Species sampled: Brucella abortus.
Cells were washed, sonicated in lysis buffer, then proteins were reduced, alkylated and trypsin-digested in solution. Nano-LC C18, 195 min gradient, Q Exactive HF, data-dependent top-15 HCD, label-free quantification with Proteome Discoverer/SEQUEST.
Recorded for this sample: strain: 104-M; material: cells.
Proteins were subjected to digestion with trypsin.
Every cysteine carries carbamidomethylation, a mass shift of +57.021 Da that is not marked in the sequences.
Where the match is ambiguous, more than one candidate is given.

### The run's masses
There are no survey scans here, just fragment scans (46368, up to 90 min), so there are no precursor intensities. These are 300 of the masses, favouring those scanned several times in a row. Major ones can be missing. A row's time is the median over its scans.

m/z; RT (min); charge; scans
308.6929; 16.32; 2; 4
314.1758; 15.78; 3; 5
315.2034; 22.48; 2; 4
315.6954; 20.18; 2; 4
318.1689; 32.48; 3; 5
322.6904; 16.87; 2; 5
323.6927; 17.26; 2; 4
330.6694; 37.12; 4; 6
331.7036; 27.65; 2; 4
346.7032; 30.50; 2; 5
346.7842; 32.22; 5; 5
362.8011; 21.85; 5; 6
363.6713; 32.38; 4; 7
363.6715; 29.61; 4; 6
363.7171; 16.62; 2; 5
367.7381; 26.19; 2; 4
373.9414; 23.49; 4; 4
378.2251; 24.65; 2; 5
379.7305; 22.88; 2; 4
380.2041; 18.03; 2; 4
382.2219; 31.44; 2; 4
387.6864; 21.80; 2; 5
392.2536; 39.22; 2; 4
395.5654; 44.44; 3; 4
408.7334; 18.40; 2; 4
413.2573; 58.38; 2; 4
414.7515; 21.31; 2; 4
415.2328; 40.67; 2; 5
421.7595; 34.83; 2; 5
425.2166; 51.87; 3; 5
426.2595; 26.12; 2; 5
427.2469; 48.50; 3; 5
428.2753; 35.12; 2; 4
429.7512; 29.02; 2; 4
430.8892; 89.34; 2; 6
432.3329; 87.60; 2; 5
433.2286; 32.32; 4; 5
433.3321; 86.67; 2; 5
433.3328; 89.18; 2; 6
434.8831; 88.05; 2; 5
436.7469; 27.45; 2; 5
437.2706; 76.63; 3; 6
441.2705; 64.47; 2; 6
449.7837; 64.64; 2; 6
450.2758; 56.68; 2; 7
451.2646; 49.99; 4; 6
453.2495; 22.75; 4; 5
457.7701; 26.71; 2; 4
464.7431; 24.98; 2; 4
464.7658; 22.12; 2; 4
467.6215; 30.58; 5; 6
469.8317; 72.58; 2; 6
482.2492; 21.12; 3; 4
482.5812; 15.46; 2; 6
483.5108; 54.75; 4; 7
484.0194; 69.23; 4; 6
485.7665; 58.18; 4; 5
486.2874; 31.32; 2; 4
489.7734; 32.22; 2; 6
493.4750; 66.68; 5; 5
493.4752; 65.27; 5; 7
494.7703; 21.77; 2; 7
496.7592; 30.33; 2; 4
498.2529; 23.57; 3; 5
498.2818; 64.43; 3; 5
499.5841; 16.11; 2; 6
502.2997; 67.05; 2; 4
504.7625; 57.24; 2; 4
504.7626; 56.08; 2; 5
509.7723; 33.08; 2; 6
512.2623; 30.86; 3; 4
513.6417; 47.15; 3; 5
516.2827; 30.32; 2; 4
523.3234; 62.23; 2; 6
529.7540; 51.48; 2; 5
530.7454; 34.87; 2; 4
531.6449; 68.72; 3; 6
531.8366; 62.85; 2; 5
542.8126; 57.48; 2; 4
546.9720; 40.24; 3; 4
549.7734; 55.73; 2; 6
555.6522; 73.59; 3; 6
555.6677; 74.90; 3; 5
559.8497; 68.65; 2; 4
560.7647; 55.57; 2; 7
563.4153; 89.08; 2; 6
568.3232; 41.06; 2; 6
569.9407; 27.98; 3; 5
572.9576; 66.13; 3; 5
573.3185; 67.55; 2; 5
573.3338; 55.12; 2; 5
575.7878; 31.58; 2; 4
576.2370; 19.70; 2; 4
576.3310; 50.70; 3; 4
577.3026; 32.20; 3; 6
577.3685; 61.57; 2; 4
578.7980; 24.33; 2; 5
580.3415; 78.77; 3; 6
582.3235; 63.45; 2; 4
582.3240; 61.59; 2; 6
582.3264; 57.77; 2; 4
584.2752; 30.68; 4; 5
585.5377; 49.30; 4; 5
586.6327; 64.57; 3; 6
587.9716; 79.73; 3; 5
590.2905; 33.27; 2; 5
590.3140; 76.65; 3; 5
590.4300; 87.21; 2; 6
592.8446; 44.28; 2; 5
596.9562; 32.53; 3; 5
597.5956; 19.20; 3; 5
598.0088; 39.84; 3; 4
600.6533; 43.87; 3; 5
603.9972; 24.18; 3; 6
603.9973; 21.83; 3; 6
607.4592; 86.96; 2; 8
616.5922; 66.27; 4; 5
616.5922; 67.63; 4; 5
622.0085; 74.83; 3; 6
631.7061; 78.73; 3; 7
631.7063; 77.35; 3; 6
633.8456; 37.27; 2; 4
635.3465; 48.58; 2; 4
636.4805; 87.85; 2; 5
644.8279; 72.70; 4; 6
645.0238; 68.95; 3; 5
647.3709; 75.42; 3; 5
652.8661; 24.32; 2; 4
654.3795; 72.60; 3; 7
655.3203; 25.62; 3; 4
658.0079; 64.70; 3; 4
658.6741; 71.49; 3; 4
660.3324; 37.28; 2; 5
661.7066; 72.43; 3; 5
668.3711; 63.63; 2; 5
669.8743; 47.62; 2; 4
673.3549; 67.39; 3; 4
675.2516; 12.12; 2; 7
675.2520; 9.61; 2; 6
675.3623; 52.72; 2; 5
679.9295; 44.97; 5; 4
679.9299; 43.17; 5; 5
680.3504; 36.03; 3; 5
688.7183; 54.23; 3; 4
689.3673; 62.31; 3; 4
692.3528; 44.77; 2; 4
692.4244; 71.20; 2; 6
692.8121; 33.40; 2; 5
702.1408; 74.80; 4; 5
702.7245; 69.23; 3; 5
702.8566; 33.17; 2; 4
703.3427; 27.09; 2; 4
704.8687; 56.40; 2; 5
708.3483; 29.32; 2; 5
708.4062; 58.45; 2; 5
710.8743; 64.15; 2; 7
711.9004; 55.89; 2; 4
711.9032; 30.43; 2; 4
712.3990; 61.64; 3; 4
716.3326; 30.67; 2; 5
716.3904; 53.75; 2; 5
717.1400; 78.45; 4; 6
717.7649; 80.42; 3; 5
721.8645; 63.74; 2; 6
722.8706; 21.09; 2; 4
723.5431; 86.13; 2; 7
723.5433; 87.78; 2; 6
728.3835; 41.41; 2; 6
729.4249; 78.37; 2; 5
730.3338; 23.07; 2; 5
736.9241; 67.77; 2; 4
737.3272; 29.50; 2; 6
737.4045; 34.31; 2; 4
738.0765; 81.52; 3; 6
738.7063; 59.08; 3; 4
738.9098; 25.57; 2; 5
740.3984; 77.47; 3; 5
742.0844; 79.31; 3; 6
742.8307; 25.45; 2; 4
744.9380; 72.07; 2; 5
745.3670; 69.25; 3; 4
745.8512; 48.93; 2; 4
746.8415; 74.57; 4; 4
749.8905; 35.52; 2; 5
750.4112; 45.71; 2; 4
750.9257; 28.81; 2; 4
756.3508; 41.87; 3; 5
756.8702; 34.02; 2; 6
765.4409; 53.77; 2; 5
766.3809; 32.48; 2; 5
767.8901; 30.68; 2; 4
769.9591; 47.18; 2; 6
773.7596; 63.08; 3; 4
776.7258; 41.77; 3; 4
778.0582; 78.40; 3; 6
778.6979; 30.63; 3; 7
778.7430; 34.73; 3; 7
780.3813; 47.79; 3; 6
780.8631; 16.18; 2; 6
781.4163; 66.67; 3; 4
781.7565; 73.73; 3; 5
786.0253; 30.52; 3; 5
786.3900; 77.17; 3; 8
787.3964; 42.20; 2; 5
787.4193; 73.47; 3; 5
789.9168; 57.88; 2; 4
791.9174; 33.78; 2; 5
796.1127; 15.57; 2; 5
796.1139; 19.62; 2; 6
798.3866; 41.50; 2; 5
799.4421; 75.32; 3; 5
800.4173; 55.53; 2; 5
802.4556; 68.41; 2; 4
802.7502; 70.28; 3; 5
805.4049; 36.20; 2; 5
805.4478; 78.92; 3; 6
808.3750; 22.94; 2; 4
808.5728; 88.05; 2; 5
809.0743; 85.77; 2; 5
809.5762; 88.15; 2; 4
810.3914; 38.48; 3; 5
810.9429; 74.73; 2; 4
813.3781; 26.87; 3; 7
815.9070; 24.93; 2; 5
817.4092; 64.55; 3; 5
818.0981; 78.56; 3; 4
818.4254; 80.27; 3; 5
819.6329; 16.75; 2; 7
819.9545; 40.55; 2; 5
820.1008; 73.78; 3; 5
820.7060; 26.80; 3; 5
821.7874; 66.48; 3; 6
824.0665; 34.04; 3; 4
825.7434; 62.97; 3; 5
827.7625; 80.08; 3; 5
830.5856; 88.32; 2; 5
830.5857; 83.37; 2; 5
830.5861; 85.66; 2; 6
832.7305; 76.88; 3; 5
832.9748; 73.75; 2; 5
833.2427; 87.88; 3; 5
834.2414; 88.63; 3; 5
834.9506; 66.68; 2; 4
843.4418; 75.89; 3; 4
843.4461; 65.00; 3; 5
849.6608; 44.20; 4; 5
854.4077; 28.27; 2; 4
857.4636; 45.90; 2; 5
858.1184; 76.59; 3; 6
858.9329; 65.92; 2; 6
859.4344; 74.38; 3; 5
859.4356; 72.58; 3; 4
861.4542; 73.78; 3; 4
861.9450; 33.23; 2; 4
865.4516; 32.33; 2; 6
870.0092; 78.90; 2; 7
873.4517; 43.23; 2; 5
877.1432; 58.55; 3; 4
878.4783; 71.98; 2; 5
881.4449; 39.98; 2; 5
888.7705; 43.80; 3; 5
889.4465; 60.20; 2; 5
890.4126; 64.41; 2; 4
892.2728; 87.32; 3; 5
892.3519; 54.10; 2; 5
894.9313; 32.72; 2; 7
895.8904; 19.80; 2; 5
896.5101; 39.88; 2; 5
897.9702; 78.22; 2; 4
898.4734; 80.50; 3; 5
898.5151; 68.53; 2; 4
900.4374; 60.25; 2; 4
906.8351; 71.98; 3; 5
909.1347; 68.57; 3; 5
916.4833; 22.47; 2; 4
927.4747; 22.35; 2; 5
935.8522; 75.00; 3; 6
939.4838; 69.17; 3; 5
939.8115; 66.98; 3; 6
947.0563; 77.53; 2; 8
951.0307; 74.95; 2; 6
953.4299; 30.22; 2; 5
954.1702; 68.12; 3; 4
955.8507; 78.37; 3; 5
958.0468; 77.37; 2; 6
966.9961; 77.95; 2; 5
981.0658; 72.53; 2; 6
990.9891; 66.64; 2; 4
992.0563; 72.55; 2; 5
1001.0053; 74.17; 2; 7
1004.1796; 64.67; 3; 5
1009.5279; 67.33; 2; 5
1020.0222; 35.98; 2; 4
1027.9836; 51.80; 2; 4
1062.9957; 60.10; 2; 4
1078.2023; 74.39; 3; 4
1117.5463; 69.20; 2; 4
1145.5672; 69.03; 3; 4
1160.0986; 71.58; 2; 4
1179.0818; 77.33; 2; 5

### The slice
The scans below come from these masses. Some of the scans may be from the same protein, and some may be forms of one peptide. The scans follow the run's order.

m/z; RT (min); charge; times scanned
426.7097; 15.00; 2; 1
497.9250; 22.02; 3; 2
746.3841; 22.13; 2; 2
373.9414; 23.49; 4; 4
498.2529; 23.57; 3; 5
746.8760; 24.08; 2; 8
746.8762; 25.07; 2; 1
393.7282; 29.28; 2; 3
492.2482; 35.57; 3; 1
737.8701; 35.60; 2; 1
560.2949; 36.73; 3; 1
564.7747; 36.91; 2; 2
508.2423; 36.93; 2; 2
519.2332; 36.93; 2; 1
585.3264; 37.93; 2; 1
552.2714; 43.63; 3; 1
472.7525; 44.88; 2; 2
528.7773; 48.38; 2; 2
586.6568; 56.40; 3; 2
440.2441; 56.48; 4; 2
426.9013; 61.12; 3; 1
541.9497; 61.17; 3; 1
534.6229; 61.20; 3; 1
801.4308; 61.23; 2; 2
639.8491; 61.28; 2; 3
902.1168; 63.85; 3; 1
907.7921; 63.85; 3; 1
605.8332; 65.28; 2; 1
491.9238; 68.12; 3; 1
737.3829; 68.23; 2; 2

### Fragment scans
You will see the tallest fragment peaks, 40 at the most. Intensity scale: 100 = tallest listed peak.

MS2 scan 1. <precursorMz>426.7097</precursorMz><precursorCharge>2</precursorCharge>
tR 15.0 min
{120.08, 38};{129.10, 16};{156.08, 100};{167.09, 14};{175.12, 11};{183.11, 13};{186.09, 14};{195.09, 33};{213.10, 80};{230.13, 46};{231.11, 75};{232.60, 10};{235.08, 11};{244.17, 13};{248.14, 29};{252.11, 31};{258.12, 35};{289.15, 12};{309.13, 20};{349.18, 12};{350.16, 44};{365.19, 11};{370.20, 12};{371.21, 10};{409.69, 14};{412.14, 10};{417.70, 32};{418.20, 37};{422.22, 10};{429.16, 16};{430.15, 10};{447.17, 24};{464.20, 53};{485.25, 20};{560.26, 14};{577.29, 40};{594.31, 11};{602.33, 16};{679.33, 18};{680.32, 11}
Fragment ions: 156.08 (y1+), 213.10 (y2+), 464.20 (y4+), 350.16 (y3+), 577.29 (y5+), 120.08 (immonium F), 418.20 (precursor-NH3++), 258.12 (b2-H2O+), 195.09 (y2-H2O+), 417.70 (precursor-H2O++), 252.11 (internal NH), 248.14 (a2+), 447.17 (y4-NH3+), 485.25 (b4-H2O+), 309.13 (internal NHG), 679.33 (b6-H2O+), 560.26 (y5-NH3+), 289.15 (y5++), 349.18 (b6++), 365.19 (internal INH), 680.32 (b6-NH3+), 422.22 (internal INHG), 371.21 (b3-H2O+), 232.60 (y4++)
Hits:
1. QFINHGH - almost certain, 99%
From: Small ribosomal subunit protein uS4 (rpsD, Q57DS5)

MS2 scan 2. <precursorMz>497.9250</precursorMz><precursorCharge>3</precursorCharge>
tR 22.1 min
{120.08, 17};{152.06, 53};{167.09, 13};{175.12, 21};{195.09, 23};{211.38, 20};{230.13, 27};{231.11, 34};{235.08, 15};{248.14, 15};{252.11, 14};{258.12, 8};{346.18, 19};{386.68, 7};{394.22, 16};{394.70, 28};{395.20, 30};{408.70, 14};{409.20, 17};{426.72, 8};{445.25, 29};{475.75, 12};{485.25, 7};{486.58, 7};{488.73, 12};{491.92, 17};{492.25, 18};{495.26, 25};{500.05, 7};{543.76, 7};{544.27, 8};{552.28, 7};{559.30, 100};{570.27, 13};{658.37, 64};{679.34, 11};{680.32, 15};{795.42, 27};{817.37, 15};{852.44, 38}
Compared with scan 1, the neutral mass is about 639.35 Da heavier. Moved by the same mass, divided by the ion's charge: that scan's y1+ to 795.42 (y7+ here), y2+ to 852.44 (y8+ here), y4++ to 552.28 (y10++ here).
Fragment ions: 559.30 (y5+), 658.37 (y6+), 852.44 (y8+), 445.25 (y4+), 795.42 (y7+), 495.26 (y9++), 195.09 (internal HG), 175.12 (y1+), 346.18 (y3+), 492.25 (precursor-NH3+++), 491.92 (precursor-H2O+++), 120.08 (immonium F), 248.14 (a2+), 817.37 (b7-NH3+), 680.32 (b6-NH3+), 252.11 (internal NH), 408.70 (b7-H2O++), 167.09 (internal HG-CO), 679.34 (b6-H2O+), 426.72 (y8++), 258.12 (b2-H2O+), 544.27 (y10-NH3++ isotope), 485.25 (b4-H2O+), 552.28 (y10++), 543.76 (y10-NH3++)
Hits:
1. QFINHGHVNVNGR - almost certain, 99%
From: Small ribosomal subunit protein uS4 (rpsD, Q57DS5)

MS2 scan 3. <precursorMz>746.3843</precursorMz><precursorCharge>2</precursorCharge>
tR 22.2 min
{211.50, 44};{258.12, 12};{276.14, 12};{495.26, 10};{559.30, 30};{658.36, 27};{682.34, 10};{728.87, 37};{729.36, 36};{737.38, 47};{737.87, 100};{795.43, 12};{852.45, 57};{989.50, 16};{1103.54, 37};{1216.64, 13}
Same neutral mass as scan 2, at another charge and at about the same time. Recurring here: scan 2's y5+, y6+, y7+, y8+ and y9++.
Fragment ions: 737.87 (precursor-NH3++), 852.45 (y8+), 737.38 (precursor-H2O++), 1103.54 (y10+), 559.30 (y5+), 658.36 (y6+), 989.50 (y9+), 1216.64 (y11+), 258.12 (b2-H2O+), 276.14 (b2+), 795.43 (y7+), 682.34 (y12++), 495.26 (y9++)
Hits:
1. QFINHGHVNVNGR - almost certain, 99%
From: Small ribosomal subunit protein uS4 (rpsD, Q57DS5)

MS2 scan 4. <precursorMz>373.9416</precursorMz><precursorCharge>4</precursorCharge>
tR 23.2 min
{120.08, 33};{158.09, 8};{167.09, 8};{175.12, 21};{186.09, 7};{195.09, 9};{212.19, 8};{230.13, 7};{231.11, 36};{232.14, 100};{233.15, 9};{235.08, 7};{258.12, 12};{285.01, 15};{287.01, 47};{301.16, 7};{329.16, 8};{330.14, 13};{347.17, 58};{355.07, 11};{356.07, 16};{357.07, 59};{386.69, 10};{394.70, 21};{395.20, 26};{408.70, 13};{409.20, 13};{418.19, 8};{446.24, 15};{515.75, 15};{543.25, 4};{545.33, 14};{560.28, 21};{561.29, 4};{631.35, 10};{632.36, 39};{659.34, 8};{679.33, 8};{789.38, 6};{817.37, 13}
Relative to scan 2, the neutral mass is about 0.98 Da heavier. Shared peaks include scan 2's y1+. Shifted by that mass: that scan's y3+ to 347.17, y4+ to 446.24, y5+ to 560.28, y6+ to 659.34.
Fragment ions: 232.14 (y2+), 347.17 (y3+), 120.08 (immonium F), 175.12 (y1+), 560.28 (y5+), 446.24 (y4+), 515.75 (b9-NH3++), 330.14 (y3-NH3+), 817.37 (b7-NH3+), 409.20 (b7-NH3++), 408.70 (b7-H2O++), 258.12 (b2-H2O+), 195.09 (internal HG), 158.09 (y1-NH3+), 167.09 (internal HG-CO), 679.33 (b6-H2O+), 659.34 (y6+), 543.25 (y5-NH3+)
Hits:
1. QFINHGHVNVN[Deamidated]GR - almost certain, 99%
From: Small ribosomal subunit protein uS4 (rpsD, Q57DS5)

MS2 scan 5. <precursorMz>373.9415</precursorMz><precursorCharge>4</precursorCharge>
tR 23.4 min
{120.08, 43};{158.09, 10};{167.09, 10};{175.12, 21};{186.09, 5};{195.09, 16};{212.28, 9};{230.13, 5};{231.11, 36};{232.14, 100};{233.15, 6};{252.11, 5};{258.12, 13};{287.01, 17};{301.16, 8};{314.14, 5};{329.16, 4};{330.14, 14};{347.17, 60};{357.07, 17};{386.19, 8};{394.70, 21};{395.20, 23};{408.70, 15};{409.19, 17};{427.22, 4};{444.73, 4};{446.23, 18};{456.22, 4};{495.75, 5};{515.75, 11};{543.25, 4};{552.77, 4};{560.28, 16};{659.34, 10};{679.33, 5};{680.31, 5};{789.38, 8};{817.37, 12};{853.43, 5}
The same precursor as scan 4 and at about the same time. Shared peaks include scan 4's y1+, y2+, y3+, y4+, y5+ and y6+.
Fragment ions: 232.14 (y2+), 347.17 (y3+), 120.08 (immonium F), 175.12 (y1+), 446.23 (y4+), 409.19 (b7-NH3++), 195.09 (internal HG), 560.28 (y5+), 408.70 (b7-H2O++), 330.14 (y3-NH3+), 258.12 (b2-H2O+), 817.37 (b7-NH3+), 515.75 (b9-NH3++), 167.09 (internal HG-CO), 659.34 (y6+), 158.09 (y1-NH3+), 853.43 (y8+), 495.75 (y9++), 252.11 (internal NH), 679.33 (b6-H2O+), 680.31 (b6-NH3+), 543.25 (y5-NH3+), 427.22 (y8++), 552.77 (y10++)
Hits:
1. QFINHGHVNVN[Deamidated]GR - almost certain, 99%
From: Small ribosomal subunit protein uS4 (rpsD, Q57DS5)

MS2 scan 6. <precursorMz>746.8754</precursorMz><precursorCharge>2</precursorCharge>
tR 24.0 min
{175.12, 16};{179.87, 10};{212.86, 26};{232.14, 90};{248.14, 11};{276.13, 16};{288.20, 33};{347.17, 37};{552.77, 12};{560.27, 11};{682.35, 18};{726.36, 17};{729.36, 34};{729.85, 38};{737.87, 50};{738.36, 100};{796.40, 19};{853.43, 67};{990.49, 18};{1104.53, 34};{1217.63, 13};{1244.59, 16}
The same neutral mass as scan 5, at another charge. Shared peaks include scan 5's y1+, y2+, y3+, y5+, y8+ and y10++.
Fragment ions: 738.36 (precursor-NH3++), 232.14 (y2+), 853.43 (y8+), 737.87 (precursor-H2O++), 347.17 (y3+), 1104.53 (y10+), 796.40 (y7+), 990.49 (y9+), 1244.59 (b11-NH3+), 276.13 (b2+), 175.12 (y1+), 1217.63 (y11+), 552.77 (y10++), 560.27 (y5+), 248.14 (a2+)
Hits:
1. QFINHGHVNVN[Deamidated]GR - almost certain, 99%
From: Small ribosomal subunit protein uS4 (rpsD, Q57DS5)

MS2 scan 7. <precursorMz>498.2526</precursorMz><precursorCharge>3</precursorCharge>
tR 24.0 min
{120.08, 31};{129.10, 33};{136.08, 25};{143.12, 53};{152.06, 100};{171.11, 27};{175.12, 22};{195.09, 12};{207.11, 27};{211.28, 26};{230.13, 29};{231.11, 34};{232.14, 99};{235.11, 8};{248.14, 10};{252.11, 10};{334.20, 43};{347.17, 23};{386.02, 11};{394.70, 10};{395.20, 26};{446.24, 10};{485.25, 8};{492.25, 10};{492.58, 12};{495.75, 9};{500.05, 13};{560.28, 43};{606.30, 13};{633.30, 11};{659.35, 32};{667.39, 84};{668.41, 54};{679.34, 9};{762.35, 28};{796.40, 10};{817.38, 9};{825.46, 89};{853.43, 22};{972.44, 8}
Same neutral mass as scan 6, in a different charge state and at about the same time. Shared peaks include that scan's y1+, y2+, y3+, y5+, y7+ and y8+.
Fragment ions: 232.14 (y2+), 560.28 (y5+), 659.35 (y6+), 120.08 (immonium F), 347.17 (y3+), 853.43 (y8+), 175.12 (y1+), 492.58 (precursor-NH3+++), 248.14 (a2+), 492.25 (precursor-H2O+++), 446.24 (y4+), 796.40 (y7+), 495.75 (y9++), 817.38 (b7-NH3+), 679.34 (b6-H2O+), 485.25 (b4-H2O+)
Hits:
1. QFINHGHVNVN[Deamidated]GR - almost certain, 99%
From: Small ribosomal subunit protein uS4 (rpsD, Q57DS5)

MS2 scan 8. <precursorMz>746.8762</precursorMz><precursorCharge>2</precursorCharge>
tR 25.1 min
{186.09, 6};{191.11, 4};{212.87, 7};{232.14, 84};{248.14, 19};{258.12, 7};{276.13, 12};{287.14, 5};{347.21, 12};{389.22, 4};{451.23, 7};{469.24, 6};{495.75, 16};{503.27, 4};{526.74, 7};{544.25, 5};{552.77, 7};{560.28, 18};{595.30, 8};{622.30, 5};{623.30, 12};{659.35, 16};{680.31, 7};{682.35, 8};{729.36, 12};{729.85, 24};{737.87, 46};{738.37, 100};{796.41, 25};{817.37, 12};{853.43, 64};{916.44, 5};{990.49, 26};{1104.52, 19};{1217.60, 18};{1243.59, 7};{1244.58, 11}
The same neutral mass as scan 4, in a different charge state, but 2 min later. Shared peaks include scan 4's y2+, y5+ and y6+.
Fragment ions: 738.37 (precursor-NH3++), 232.14 (y2+), 853.43 (y8+), 737.87 (precursor-H2O++), 990.49 (y9+), 796.41 (y7+), 1104.52 (y10+), 248.14 (a2+), 560.28 (y5+), 1217.60 (y11+), 659.35 (y6+), 495.75 (y9++), 623.30 (b5-NH3+), 817.37 (b7-NH3+), 276.13 (b2+), 1244.58 (b11-NH3+), 258.12 (b2-H2O+), 1243.59 (b11-H2O+), 552.77 (y10++), 680.31 (b6-NH3+), 622.30 (b5-H2O+), 544.25 (y10-NH3++), 916.44 (b8-NH3+), 389.22 (b3+), 503.27 (b4+)
Hits:
1. QFINHGHVNVN[Deamidated]GR - almost certain, 99%
From: Small ribosomal subunit protein uS4 (rpsD, Q57DS5)

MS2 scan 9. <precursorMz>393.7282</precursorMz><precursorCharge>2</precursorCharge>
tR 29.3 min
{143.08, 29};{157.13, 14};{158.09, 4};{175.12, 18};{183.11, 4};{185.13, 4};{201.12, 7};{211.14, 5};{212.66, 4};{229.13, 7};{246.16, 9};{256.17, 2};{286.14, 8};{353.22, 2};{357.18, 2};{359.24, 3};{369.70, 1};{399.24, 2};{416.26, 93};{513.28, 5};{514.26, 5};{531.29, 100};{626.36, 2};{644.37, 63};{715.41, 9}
Fragment ions: 531.29 (y5+), 416.26 (y4+), 644.37 (y6+), 143.08 (b2+), 175.12 (y1+), 157.13 (internal AL-CO), 246.16 (y2+), 715.41 (y7+), 286.14 (internal LDG), 229.13 (y2-NH3+), 513.28 (y5-H2O+), 514.26 (y5-NH3+), 158.09 (y1-NH3+), 185.13 (internal AL), 359.24 (y3+), 399.24 (y4-NH3+), 626.36 (y6-H2O+), 256.17 (b3+), 357.18 (internal ALDG)
Hits:
1. AALDGIAR - almost certain, 99%
From: Small ribosomal subunit protein uS2 (rpsB, Q57CX7)

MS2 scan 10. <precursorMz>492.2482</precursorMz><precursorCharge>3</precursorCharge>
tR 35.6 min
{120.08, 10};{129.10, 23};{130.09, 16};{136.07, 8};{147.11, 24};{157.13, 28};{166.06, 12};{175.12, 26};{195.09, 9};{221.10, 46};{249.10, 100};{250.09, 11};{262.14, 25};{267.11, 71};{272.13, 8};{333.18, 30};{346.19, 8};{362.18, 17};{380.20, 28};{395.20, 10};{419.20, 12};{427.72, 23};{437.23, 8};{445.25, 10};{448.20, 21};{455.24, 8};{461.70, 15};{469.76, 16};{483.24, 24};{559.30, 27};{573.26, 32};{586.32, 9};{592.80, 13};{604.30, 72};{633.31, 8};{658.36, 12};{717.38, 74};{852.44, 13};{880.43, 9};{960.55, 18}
Against scan 2, this peptide measures about 17.03 Da lighter. Recurring here: scan 2's y1+, y3+, y4+, y5+, y6+ and y8+.
Fragment ions: 559.30 (y5+), 175.12 (y1+), 852.44 (y8+), 658.36 (y6+), 120.08 (immonium F), 445.25 (y4+), 455.24 (y12+++), 346.19 (y3+)
Hits:
1. [Gln->pyro-Glu]-QFINHGHVNVNGR - highly likely, 90%
From: Small ribosomal subunit protein uS4 (rpsD, Q57DS5)

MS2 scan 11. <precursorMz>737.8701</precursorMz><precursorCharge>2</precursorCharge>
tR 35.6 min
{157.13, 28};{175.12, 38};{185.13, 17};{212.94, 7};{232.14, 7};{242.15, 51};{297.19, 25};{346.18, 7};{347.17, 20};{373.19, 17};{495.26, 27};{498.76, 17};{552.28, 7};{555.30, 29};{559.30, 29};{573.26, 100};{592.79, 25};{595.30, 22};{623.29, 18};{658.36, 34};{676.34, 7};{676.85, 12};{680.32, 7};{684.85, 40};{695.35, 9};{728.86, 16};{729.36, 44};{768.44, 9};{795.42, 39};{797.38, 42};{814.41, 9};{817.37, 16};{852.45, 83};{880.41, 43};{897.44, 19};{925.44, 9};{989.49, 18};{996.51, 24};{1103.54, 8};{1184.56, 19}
The same neutral mass as scan 10, in a different charge state and at about the same time. Shared peaks include that scan's y1+, y3+, y5+, y6+ and y8+.
Fragment ions: 852.45 (y8+), 729.36 (precursor-NH3++), 795.42 (y7+), 175.12 (y1+), 658.36 (y6+), 559.30 (y5+), 495.26 (y9++), 595.30 (a5+), 989.49 (y9+), 623.29 (b5+), 817.37 (b7+), 728.86 (precursor-H2O++), 1103.54 (y10+), 680.32 (b6+), 552.28 (y10++), 232.14 (y2+), 346.18 (y3+)
Hits:
1. [Gln->pyro-Glu]-QFINHGHVNVNGR - almost certain, 99%
From: Small ribosomal subunit protein uS4 (rpsD, Q57DS5)

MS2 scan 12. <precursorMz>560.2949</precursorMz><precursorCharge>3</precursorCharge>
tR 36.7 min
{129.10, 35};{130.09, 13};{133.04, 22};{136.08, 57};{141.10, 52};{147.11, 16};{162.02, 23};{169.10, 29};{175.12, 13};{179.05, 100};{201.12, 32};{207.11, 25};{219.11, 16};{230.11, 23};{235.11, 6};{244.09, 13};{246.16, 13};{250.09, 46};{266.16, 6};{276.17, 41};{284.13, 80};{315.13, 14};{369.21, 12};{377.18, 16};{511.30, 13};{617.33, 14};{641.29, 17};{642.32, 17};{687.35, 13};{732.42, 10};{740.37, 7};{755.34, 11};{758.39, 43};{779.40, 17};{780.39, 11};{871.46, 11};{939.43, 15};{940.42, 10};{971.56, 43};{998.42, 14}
Fragment ions: 136.08 (immonium Y), 971.56 (y9+), 276.17 (y2+), 207.11 (a2+), 175.12 (y1+), 235.11 (b2+)
Hits:
1. YATDEKPGTIIVDTR - about even, 55%
2. something else - about even, 45%
From: Lipoprotein, hypothetical (BruAb1_0136, Q57FN5), if the peptide is right

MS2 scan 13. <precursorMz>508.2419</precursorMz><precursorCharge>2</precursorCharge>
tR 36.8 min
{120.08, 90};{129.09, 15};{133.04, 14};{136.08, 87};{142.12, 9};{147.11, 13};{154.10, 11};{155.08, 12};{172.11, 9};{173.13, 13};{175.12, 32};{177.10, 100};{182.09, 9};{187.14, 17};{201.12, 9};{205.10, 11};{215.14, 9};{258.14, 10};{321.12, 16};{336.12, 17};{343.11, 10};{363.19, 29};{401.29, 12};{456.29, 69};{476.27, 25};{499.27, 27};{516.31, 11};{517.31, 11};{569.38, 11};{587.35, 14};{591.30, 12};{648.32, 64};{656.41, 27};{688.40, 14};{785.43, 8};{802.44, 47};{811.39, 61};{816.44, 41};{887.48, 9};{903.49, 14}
Fragment ions: 177.10 (a2+), 120.08 (immonium F), 136.08 (immonium Y), 648.32 (y6+), 811.39 (y7+), 363.19 (y3+), 476.27 (y4+), 336.12 (internal YGD), 591.30 (y5+), 205.10 (b2+), 258.14 (y2-H2O+), 201.12 (internal IS)
Hits:
1. GFYGDISEK - almost certain, 99%
From: Small ribosomal subunit protein uS4 (rpsD, Q57DS5)
Looks chimeric with: QACSLPALR (2+, m/z 508.27): 175.12 (y1+), 456.29 (y4+), 569.38 (y5+), 656.41 (y6+), 816.44 (y7+), 887.48 (y8+)

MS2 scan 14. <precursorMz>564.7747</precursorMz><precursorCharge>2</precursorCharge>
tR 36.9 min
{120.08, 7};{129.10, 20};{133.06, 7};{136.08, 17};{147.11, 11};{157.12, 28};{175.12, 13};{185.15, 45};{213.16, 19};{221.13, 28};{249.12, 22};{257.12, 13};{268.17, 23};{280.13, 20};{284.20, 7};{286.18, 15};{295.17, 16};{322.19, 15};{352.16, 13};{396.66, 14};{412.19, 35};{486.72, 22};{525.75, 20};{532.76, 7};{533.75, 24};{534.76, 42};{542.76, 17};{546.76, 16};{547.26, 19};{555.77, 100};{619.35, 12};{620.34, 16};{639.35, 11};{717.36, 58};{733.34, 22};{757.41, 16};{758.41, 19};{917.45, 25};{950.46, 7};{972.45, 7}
Fragment ions: nothing assigned
Hits: no confident match

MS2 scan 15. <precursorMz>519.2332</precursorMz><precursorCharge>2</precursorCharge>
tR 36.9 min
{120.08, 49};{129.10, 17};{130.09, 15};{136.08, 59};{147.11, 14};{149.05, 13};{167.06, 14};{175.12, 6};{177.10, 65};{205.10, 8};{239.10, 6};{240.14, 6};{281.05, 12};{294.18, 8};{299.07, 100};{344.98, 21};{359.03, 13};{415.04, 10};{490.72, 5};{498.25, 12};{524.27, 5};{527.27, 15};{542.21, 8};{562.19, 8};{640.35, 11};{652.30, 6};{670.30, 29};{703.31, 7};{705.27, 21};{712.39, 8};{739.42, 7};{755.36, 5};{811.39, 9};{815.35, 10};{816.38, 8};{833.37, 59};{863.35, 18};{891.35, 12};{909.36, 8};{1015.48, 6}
Relative to scan 13, this peptide measures about 21.98 Da heavier. Shared peaks include that scan's b2+. Shifted by that mass: scan 13's y6+ to 670.30, y7+ to 833.37.
Fragment ions: 177.10 (a2+), 136.08 (immonium Y), 833.37 (y7+), 120.08 (immonium F), 670.30 (y6+), 863.35 (a8+), 129.10 (y1-H2O+), 130.09 (y1-NH3+), 147.11 (y1+), 891.35 (b8+), 815.35 (y7-H2O+), 205.10 (b2+), 562.19 (b5+), 652.30 (y6-H2O+), 490.72 (y8++)
Hits:
1. GFYGDISEK + a sodium ion in place of a proton (+21.982 Da) (site open) - highly likely, 90%
From: Small ribosomal subunit protein uS4 (rpsD, Q57DS5)

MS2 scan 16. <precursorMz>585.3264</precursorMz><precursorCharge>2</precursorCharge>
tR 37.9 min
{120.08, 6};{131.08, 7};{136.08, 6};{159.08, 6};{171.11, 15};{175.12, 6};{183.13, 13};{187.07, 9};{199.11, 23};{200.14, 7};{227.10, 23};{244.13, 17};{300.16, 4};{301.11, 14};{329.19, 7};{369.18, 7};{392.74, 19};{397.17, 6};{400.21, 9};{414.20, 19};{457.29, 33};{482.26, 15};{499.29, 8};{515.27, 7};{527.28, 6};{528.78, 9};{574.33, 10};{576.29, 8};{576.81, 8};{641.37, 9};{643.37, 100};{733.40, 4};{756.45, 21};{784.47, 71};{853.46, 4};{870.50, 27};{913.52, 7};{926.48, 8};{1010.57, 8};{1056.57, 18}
Fragment ions: 643.37 (y5+), 457.29 (y4+), 870.50 (y7+), 756.45 (y6+), 414.20 (b4+), 1056.57 (y9+), 171.11 (b2+), 301.11 (internal GEN), 528.78 (y9++), 400.21 (internal WGR), 187.07 (internal GE), 926.48 (b8+), 576.81 (precursor-NH3++), 499.29 (a5+), 527.28 (b5+), 397.17 (b4-NH3+), 853.46 (y7-NH3+), 300.16 (b3+)
Hits:
1. LGENIWGRPK - almost certain, 99%
From: Small ribosomal subunit protein uS4 (rpsD, Q57DS5)

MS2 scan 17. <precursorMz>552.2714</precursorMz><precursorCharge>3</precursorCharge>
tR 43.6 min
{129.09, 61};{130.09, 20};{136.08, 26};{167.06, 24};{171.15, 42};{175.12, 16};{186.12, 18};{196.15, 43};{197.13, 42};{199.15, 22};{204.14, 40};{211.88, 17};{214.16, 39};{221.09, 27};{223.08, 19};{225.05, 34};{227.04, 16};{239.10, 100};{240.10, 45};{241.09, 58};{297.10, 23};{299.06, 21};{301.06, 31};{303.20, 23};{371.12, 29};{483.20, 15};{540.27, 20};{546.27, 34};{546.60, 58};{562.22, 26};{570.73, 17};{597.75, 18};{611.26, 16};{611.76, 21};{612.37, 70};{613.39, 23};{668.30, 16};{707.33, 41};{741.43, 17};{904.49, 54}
Fragment ions: nothing assigned
Hits: unassigned

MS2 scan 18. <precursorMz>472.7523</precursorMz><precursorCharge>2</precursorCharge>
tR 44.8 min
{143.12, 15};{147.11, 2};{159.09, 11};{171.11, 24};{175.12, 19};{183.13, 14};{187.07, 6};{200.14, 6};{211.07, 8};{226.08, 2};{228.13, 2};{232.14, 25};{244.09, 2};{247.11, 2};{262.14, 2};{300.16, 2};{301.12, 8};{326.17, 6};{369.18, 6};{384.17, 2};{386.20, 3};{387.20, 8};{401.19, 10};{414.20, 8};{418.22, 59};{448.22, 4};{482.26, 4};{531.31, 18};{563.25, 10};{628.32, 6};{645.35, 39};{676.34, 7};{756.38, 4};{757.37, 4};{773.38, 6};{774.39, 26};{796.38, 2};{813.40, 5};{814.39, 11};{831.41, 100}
Against scan 16, the neutral mass is about 225.15 Da lighter. The peaks in common include that scan's b2+, b3+ and b4+. Shifted by that mass: scan 16's y4+ to 232.14 (y2+ here), y5+ to 418.22 (y3+ here), y6+ to 531.31 (y4+ here), y7+ to 645.35 (y5+ here), y9+ to 831.41 (y7+ here).
Fragment ions: 831.41 (y7+), 418.22 (y3+), 645.35 (y5+), 774.39 (y6+), 232.14 (y2+), 171.11 (b2+), 175.12 (y1+), 531.31 (y4+), 143.12 (a2+), 814.39 (y7-NH3+), 401.19 (y3-NH3+), 301.12 (internal GEN), 414.20 (b4+), 187.07 (internal GE), 628.32 (y5-NH3+), 200.14 (internal NI-CO), 813.40 (y7-H2O+), 756.38 (y6-H2O+), 757.37 (y6-NH3+), 386.20 (a4+), 244.09 (internal EN), 300.16 (b3+), 226.08 (internal EN-H2O), 228.13 (internal NI)
Hits:
1. LGENIWGR - almost certain, 99%
From: Small ribosomal subunit protein uS4 (rpsD, Q57DS5)

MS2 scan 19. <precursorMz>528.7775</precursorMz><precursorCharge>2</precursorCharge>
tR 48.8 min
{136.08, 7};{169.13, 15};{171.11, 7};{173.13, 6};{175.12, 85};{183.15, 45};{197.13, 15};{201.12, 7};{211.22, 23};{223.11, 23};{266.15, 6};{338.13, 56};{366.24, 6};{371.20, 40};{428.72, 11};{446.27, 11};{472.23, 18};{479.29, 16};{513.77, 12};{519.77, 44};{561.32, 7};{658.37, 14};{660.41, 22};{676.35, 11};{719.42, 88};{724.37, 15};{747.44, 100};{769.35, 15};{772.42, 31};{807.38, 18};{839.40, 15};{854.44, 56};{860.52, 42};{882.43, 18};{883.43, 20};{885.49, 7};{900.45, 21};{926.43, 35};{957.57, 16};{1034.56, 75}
Fragment ions: 719.42 (y6+), 175.12 (y1+), 854.44 (a8+), 338.13 (b3+), 519.77 (precursor-H2O++), 926.43 (y8-NH3+), 883.43 (b8+ isotope), 882.43 (b8+), 472.23 (y8++), 769.35 (b7+), 839.40 (y7-NH3+), 428.72 (y7++), 201.12 (b2+), 173.13 (a2+)
Hits:
1. LSDFGVQLR, carrying a sodium ion in place of a proton (+21.982 Da) at an undetermined site - highly likely, 90%
From: Small ribosomal subunit protein uS4 (rpsD, Q57DS5)

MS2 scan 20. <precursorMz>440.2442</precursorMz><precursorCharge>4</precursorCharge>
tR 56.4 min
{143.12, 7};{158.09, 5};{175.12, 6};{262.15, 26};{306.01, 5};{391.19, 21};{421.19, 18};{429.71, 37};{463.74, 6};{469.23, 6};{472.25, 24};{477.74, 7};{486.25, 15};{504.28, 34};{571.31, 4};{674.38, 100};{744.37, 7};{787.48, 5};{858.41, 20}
Fragment ions: 674.38 (y6+), 429.71 (b8++), 504.28 (y4+), 262.15 (y2+), 391.19 (y3+), 858.41 (b8+), 421.19 (b8-NH3++), 486.25 (b9++), 477.74 (b9-NH3++), 744.37 (b7+), 175.12 (y1+), 158.09 (y1-NH3+), 571.31 (b11++)
Hits:
1. RKGDTGENLIGLLESR - almost certain, 99%
From: Small ribosomal subunit protein uS4 (rpsD, Q57DS5)

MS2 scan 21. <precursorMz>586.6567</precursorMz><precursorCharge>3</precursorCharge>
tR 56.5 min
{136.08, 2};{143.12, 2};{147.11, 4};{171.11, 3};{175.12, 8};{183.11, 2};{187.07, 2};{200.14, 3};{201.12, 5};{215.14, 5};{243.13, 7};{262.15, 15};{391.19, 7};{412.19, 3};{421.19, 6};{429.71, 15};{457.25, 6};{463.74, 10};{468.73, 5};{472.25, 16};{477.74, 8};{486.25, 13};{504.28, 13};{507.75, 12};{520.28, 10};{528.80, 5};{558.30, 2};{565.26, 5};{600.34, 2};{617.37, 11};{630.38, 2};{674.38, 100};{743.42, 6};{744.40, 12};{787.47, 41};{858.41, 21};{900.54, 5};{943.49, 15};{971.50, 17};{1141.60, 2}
Same neutral mass as scan 20, at another charge and at about the same time. Shared peaks include scan 20's b8+, b8++, b9++, y1+, y2+, y3+, y4+ and y6+.
Fragment ions: 674.38 (y6+), 787.47 (y7+), 858.41 (b8+), 971.50 (b9+), 262.15 (y2+), 943.49 (a9+), 429.71 (b8++), 486.25 (b9++), 504.28 (y4+), 617.37 (y5+), 477.74 (b9-NH3++), 175.12 (y1+), 391.19 (y3+), 243.13 (internal LE), 421.19 (b8-NH3++), 457.25 (b4+), 900.54 (y8+), 215.14 (internal LE-CO), 171.11 (internal IG), 558.30 (b5+), 600.34 (y5-NH3+), 187.07 (internal GE), 143.12 (internal IG-CO), 1141.60 (b11+)
Hits:
1. RKGDTGENLIGLLESR - almost certain, 99%
From: Small ribosomal subunit protein uS4 (rpsD, Q57DS5)

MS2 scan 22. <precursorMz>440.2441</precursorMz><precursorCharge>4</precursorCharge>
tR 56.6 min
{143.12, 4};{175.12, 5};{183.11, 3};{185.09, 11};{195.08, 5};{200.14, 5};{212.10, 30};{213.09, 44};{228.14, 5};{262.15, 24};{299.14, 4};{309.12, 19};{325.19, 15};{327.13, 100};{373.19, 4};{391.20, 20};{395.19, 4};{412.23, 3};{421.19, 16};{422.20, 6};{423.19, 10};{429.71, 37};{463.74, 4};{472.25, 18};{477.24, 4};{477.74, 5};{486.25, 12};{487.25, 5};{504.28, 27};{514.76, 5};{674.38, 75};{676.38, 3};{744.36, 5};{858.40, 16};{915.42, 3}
Same precursor as scan 20 and at about the same time. The peaks in common include that scan's b8+, b8++, b9++, y1+, y2+, y3+, y4+ and y6+.
Fragment ions: 674.38 (y6+), 429.71 (b8++), 504.28 (y4+), 262.15 (y2+), 391.20 (y3+), 421.19 (b8-NH3++), 858.40 (b8+), 486.25 (b9++), 228.14 (internal NL), 200.14 (internal NL-CO), 487.25 (y4-NH3+), 744.36 (b7+), 175.12 (y1+), 477.74 (b9-NH3++), 477.24 (b9-H2O++), 373.19 (y3-H2O+)
Hits:
1. RKGDTGENLIGLLESR - almost certain, 99%
From: Small ribosomal subunit protein uS4 (rpsD, Q57DS5)

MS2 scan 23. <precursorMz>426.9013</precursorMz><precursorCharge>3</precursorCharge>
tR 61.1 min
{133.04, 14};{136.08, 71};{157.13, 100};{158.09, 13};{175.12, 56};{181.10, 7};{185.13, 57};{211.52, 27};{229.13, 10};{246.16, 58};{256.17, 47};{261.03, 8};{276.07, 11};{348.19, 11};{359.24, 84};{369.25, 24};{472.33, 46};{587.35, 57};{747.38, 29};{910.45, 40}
Fragment ions: 157.13 (a2+), 359.24 (y3+), 136.08 (immonium Y), 246.16 (y2+), 587.35 (y5+), 185.13 (b2+), 175.12 (y1+), 256.17 (b3+), 472.33 (y4+), 910.45 (y7+), 747.38 (y6+), 369.25 (b4+), 133.04 (immonium C(cam)), 158.09 (y1-NH3+), 276.07 (internal CD), 348.19 (internal ALY), 229.13 (y2-NH3+)
Hits:
1. AIALYCDLIAR - almost certain, 99%
From: Small ribosomal subunit protein uS2 (rpsB, Q57CX7)

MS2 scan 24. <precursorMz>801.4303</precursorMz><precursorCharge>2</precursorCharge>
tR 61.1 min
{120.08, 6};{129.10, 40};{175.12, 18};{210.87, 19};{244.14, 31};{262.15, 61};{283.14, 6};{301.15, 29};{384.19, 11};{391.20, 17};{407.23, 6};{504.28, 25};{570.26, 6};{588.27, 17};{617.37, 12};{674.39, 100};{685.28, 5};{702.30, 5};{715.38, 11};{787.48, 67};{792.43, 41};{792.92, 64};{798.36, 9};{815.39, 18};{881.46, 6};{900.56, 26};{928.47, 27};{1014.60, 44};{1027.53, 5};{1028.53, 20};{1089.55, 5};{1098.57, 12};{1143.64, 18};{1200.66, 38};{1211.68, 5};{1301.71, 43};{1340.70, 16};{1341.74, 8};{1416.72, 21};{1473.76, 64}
Against scan 22, this peptide measures about 156.10 Da lighter. The peaks in common include scan 22's y1+, y2+, y3+, y4+ and y6+. Moved by the same mass: that scan's b7+ to 588.27 (b6+ here), b8+ to 702.30 (b7+ here).
Fragment ions: 674.39 (y6+), 787.48 (y7+), 792.92 (precursor-NH3++), 1473.76 (y14+), 262.15 (y2+), 1014.60 (y9+), 1301.71 (y12+), 792.43 (precursor-H2O++), 1200.66 (y11+), 244.14 (y2-H2O+), 301.15 (b3+), 928.47 (b9+), 900.56 (y8+), 504.28 (y4+), 1416.72 (y13+), 815.39 (b8+), 175.12 (y1+), 1143.64 (y10+), 588.27 (b6+), 391.20 (y3+), 1340.70 (b13+), 1098.57 (b11+), 617.37 (y5+), 384.19 (b4-H2O+), 798.36 (b8-NH3+), 570.26 (b6-H2O+), 283.14 (b3-H2O+), 702.30 (b7+), 685.28 (b7-NH3+), 1211.68 (b12+)
Hits:
1. KGDTGENLIGLLESR - almost certain, 99%
From: Small ribosomal subunit protein uS4 (rpsD, Q57DS5)

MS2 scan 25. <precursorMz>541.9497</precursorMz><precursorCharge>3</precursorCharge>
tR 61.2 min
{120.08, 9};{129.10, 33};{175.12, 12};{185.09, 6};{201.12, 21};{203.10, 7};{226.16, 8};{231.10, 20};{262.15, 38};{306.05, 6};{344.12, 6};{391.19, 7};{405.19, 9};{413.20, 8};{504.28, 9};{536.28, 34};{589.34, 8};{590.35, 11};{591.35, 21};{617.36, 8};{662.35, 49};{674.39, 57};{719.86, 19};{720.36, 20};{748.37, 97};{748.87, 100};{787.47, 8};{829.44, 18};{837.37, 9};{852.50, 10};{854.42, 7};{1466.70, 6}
Compared with scan 24, the neutral mass is about 21.98 Da heavier. The peaks in common include scan 24's y1+, y2+, y3+, y4+, y5+, y6+ and y7+. Moved by the same mass: scan 24's b8+ to 837.37.
Fragment ions: 748.87 (y14++ isotope), 748.37 (y14++), 674.39 (y6+), 662.35 (y12++), 262.15 (y2+), 536.28 (precursor-NH3+++), 720.36 (y13++ isotope), 719.86 (y13++), 175.12 (y1+), 504.28 (y4+), 837.37 (b8+), 617.36 (y5+), 787.47 (y7+), 391.19 (y3+)
Hits:
1. KGDTGENLIGLLESR, carrying a sodium ion in place of a proton (+21.982 Da) at an undetermined site - highly likely, 90%
From: Small ribosomal subunit protein uS4 (rpsD, Q57DS5)

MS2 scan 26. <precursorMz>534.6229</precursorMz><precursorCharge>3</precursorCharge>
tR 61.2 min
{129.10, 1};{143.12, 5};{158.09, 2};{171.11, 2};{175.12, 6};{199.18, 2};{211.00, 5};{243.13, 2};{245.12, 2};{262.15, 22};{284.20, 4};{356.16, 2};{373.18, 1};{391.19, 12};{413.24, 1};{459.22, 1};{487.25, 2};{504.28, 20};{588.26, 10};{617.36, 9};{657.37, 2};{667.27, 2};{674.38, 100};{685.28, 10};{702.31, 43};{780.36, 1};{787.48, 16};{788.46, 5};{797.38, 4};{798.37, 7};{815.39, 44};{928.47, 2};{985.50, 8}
The same neutral mass as scan 24, at another charge and at about the same time. Recurring here: scan 24's b8+, b9+, y1+, y2+, y3+, y4+, y5+ and y6+.
Fragment ions: 674.38 (y6+), 815.39 (b8+), 702.31 (b7+), 262.15 (y2+), 504.28 (y4+), 391.19 (y3+), 588.26 (b6+), 685.28 (b7-NH3+), 617.36 (y5+), 985.50 (b10+), 798.37 (b8-NH3+), 175.12 (y1+), 143.12 (internal IG-CO), 797.38 (b8-H2O+), 284.20 (internal LIG), 928.47 (b9+), 171.11 (internal IG), 245.12 (y2-NH3+), 243.13 (internal LE), 158.09 (y1-NH3+), 487.25 (y4-NH3+), 413.24 (internal GLLE), 459.22 (b5+), 373.18 (y3-H2O+)
Hits:
1. KGDTGENLIGLLESR - almost certain, 99%
From: Small ribosomal subunit protein uS4 (rpsD, Q57DS5)

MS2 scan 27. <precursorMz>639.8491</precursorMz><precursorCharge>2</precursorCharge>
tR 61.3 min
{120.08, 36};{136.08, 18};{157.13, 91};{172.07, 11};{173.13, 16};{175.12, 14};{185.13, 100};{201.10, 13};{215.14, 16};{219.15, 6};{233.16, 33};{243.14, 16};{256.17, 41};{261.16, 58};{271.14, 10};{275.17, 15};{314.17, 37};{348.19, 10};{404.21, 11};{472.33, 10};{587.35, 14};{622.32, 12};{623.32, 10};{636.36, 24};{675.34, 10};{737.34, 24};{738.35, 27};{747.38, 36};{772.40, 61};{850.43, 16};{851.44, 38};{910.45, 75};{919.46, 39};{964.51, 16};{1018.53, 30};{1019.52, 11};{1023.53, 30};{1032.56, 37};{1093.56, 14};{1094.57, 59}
The same neutral mass as scan 23, at another charge and at about the same time. The peaks in common include scan 23's b2+, b3+, y1+, y4+, y5+, y6+ and y7+.
Fragment ions: 185.13 (b2+), 157.13 (a2+), 910.45 (y7+), 1094.57 (y9+), 256.17 (b3+), 747.38 (y6+), 1023.53 (y8+), 136.08 (immonium Y), 587.35 (y5+), 175.12 (y1+), 348.19 (internal ALY), 472.33 (y4+)
Hits:
1. AIALYCDLIAR - almost certain, 99%
From: Small ribosomal subunit protein uS2 (rpsB, Q57CX7)
Looks chimeric with: IFVFPANLSDR (2+, m/z 639.85): 261.16 (b2+), 675.34 (y6+), 772.40 (y7+), 919.46 (y8+), 1018.53 (y9+)

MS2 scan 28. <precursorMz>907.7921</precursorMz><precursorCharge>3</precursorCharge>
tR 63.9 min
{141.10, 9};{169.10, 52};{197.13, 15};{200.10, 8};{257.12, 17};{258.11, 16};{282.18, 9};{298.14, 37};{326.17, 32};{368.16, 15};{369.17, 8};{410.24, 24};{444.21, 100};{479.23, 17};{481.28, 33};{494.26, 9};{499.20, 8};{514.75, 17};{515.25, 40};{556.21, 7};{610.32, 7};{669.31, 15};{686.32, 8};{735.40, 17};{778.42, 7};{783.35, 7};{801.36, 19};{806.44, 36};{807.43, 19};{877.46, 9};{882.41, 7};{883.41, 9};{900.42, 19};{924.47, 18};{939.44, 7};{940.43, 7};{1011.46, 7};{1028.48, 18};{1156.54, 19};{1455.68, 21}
Fragment ions: 444.21 (y5+), 515.25 (y6+), 298.14 (internal EPA), 481.28 (internal PALQA), 326.17 (internal VEP), 410.24 (internal PALQ), 1455.68 (b15+), 1156.54 (b12+), 900.42 (b9+), 801.36 (b8+), 1028.48 (b11+), 924.47 (y10+), 257.12 (b2+), 258.11 (y3-H2O+), 368.16 (b4-NH3+), 669.31 (b7-NH3+), 883.41 (b9-NH3+), 282.18 (internal PAL), 686.32 (b7+), 499.20 (b5-NH3+), 369.17 (internal APAE), 200.10 (internal AQ), 940.43 (b10-NH3+), 783.35 (b8-H2O+), 882.41 (b9-H2O+), 556.21 (b6-NH3+), 939.44 (b10-H2O+), 1011.46 (b11-NH3+)
Hits:
1. QQGAMGIDVGAQVEAP[Oxidation]VEPALQAPAEGA via the M+1 peak - more likely than not, 75%
2. QQGAMGIDVGAQVEAPVEP[Oxidation]ALQAPAEGA via the M+1 peak - less likely, 5%
3. something else - less likely, 20%
From: Small ribosomal subunit protein uS2 (rpsB, Q57CX7)

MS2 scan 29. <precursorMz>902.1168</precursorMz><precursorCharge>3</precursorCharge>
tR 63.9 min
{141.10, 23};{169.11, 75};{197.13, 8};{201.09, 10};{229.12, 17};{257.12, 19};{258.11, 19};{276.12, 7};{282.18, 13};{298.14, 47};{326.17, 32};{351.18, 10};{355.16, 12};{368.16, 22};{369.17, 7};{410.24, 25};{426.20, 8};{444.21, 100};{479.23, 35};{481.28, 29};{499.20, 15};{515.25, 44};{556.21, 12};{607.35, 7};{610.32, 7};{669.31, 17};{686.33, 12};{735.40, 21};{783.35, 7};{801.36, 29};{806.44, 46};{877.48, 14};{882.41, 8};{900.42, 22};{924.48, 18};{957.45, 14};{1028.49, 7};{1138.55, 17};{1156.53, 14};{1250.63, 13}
Fragment ions: 444.21 (y5+), 298.14 (internal EAP), 515.25 (y6+), 326.17 (internal PVE), 801.36 (b8+), 481.28 (internal PALQA), 410.24 (internal PALQ), 368.16 (b4-NH3+), 900.42 (b9+), 258.11 (y3-H2O+), 257.12 (b2+), 924.48 (y10+), 1138.55 (b12-H2O+), 669.31 (b7-NH3+), 229.12 (internal ID), 499.20 (b5-NH3+), 1156.53 (b12+), 957.45 (b10+), 282.18 (internal PAL), 686.33 (b7+), 355.16 (internal PAEG), 556.21 (b6-NH3+), 201.09 (internal EA), 882.41 (b9-H2O+), 197.13 (internal PV), 426.20 (y5-H2O+), 607.35 (internal PVEPAL), 276.12 (y3+), 1028.49 (b11+), 783.35 (b8-H2O+)
Hits:
1. QQGAMGIDVGAQVEAPVEPALQAPAEGA - highly likely, 90%
From: Small ribosomal subunit protein uS2 (rpsB, Q57CX7)

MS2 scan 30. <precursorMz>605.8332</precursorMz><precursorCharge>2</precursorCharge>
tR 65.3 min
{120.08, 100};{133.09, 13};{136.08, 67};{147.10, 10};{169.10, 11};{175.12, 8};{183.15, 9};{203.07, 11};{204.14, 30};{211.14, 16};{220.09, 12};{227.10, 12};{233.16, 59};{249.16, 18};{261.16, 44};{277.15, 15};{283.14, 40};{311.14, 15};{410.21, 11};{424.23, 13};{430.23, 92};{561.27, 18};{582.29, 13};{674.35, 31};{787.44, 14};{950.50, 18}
Fragment ions: 120.08 (immonium F), 430.23 (y4+), 136.08 (immonium Y), 233.16 (a2+), 261.16 (b2+), 674.35 (y6+), 204.14 (y2+), 249.16 (internal LY-CO), 950.50 (y8+), 561.27 (y5+), 277.15 (internal LY), 787.44 (y7+), 424.23 (b3+), 227.10 (internal PE)
Hits:
1. FLYLIMPEGK - almost certain, 99%
From: Lipoprotein, hypothetical (BruAb1_0136, Q57FN5)

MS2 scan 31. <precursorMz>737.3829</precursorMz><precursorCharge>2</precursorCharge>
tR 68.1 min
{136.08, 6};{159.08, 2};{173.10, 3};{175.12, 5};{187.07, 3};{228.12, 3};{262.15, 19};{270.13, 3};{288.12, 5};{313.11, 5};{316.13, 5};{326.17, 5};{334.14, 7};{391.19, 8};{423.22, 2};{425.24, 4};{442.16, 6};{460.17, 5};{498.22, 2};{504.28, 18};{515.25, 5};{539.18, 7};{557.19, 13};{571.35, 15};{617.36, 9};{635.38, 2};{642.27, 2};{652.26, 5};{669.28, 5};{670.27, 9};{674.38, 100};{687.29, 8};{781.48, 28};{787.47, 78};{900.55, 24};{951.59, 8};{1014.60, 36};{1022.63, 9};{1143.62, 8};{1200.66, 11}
Relative to scan 24, this peptide measures about 128.09 Da lighter. The peaks in common include that scan's y4+, y5+, y6+, y7+, y8+, y9+, y10+ and y11+. Shifted by that mass: scan 24's b6+ to 460.17 (b5+ here), b8+ to 687.29 (b7+ here).
Fragment ions: 674.38 (y6+), 787.47 (y7+), 1014.60 (y9+), 900.55 (y8+), 262.15 (y2+), 504.28 (y4+), 557.19 (b6-NH3+), 1200.66 (y11+), 670.27 (b7-NH3+), 617.36 (y5+), 391.19 (y3+), 687.29 (b7+), 1143.62 (y10+), 442.16 (b5-H2O+), 669.28 (b7-H2O+), 460.17 (b5+), 175.12 (y1+), 288.12 (internal TGE), 313.11 (b4-H2O+), 187.07 (internal GE), 159.08 (internal TG)
Hits:
1. GDTGENLIGLLESR - almost certain, 99%
From: Small ribosomal subunit protein uS4 (rpsD, Q57DS5)
Looks chimeric with: YSTVAGIPLPDLVK (2+, m/z 736.92): 571.35 (y5+), 781.48 (y7+), 951.59 (y9+), 1022.63 (y10+)

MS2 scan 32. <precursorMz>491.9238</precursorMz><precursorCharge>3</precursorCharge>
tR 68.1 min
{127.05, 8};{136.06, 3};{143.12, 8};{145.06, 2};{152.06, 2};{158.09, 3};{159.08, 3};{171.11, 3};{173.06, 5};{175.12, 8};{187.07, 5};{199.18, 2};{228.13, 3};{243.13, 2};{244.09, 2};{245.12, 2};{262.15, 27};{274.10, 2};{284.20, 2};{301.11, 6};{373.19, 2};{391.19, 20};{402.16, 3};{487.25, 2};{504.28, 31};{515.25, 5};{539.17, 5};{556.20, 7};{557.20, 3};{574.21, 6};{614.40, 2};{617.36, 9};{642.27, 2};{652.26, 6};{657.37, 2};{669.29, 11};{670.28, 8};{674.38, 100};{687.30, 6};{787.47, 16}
The same neutral mass as scan 31, at another charge and at about the same time. The peaks in common include that scan's b7+, y1+, y2+, y3+, y4+, y5+, y6+ and y7+.
Fragment ions: 674.38 (y6+), 504.28 (y4+), 262.15 (y2+), 391.19 (y3+), 787.47 (y7+), 669.29 (b7-H2O+), 617.36 (y5+), 670.28 (b7-NH3+), 175.12 (y1+), 143.12 (internal IG-CO), 556.20 (b6-H2O+), 687.30 (b7+), 301.11 (internal GEN), 574.21 (b6+), 173.06 (b2+), 187.07 (internal GE), 158.09 (y1-NH3+), 159.08 (internal TG), 402.16 (internal TGEN), 228.13 (internal NL), 171.11 (internal IG), 244.09 (internal EN), 373.19 (y3-H2O+), 145.06 (a2+), 245.12 (y2-NH3+), 243.13 (internal LE), 274.10 (b3+), 284.20 (internal LIG), 487.25 (y4-NH3+)
Hits:
1. GDTGENLIGLLESR - almost certain, 99%
From: Small ribosomal subunit protein uS4 (rpsD, Q57DS5)

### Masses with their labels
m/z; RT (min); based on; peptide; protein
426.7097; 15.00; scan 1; QFINHGH; rpsD
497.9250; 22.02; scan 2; QFINHGHVNVNGR; rpsD
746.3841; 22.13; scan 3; QFINHGHVNVNGR; rpsD
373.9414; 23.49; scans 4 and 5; QFINHGHVNVN[Deamidated]GR; rpsD
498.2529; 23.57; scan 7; QFINHGHVNVN[Deamidated]GR; rpsD
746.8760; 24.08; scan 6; QFINHGHVNVN[Deamidated]GR; rpsD
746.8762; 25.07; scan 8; QFINHGHVNVN[Deamidated]GR; rpsD
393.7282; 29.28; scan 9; AALDGIAR; rpsB
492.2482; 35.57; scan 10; [Gln->pyro-Glu]-QFINHGHVNVNGR; rpsD
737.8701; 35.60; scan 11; [Gln->pyro-Glu]-QFINHGHVNVNGR; rpsD
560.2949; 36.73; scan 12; YATDEKPGTIIVDTR (uncertain); Lipoprotein, hypothetical (Q57FN5), if the peptide is right
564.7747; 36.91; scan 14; unassigned; -
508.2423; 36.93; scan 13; GFYGDISEK; rpsD
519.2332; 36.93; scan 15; GFYGDISEK with a sodium ion in place of a proton (+21.982 Da) (unlocalised); rpsD
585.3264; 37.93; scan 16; LGENIWGRPK; rpsD
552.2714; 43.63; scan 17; unassigned; -
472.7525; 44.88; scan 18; LGENIWGR; rpsD
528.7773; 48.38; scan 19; LSDFGVQLR with a sodium ion in place of a proton (+21.982 Da); the site is not settled; rpsD
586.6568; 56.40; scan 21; RKGDTGENLIGLLESR; rpsD
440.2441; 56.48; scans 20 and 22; RKGDTGENLIGLLESR; rpsD
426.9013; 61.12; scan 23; AIALYCDLIAR; rpsB
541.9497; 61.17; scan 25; KGDTGENLIGLLESR with a sodium ion in place of a proton (+21.982 Da) (unlocalised); rpsD
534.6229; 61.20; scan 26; KGDTGENLIGLLESR; rpsD
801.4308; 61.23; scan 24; KGDTGENLIGLLESR; rpsD
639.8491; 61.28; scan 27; AIALYCDLIAR; rpsB
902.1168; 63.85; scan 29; QQGAMGIDVGAQVEAPVEPALQAPAEGA; rpsB
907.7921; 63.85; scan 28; QQGAMGIDVGAQVEAP[Oxidation]VEPALQAPAEGA via the M+1 peak (site uncertain); rpsB
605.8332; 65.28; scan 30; FLYLIMPEGK; Lipoprotein, hypothetical (Q57FN5)
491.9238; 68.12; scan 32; GDTGENLIGLLESR; rpsD
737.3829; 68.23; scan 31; GDTGENLIGLLESR; rpsD

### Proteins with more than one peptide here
- Scans 1, 2, 3, 4, 5, 6, 7, 8, 10, 11, 13, 15, 16, 18, 19, 20, 21, 22, 24, 25, 26, 31 and 32: 9 peptides of Small ribosomal subunit protein uS4 (rpsD, Q57DS5). These scans cover residues 15-24, 45-53, 60-68, 80-95 and 114-126 of its 205 residues.
- Scans 9, 23, 27, 28 and 29: 3 peptides of Small ribosomal subunit protein uS2 (rpsB, Q57CX7). These scans cover residues 210-256 of its 256 residues.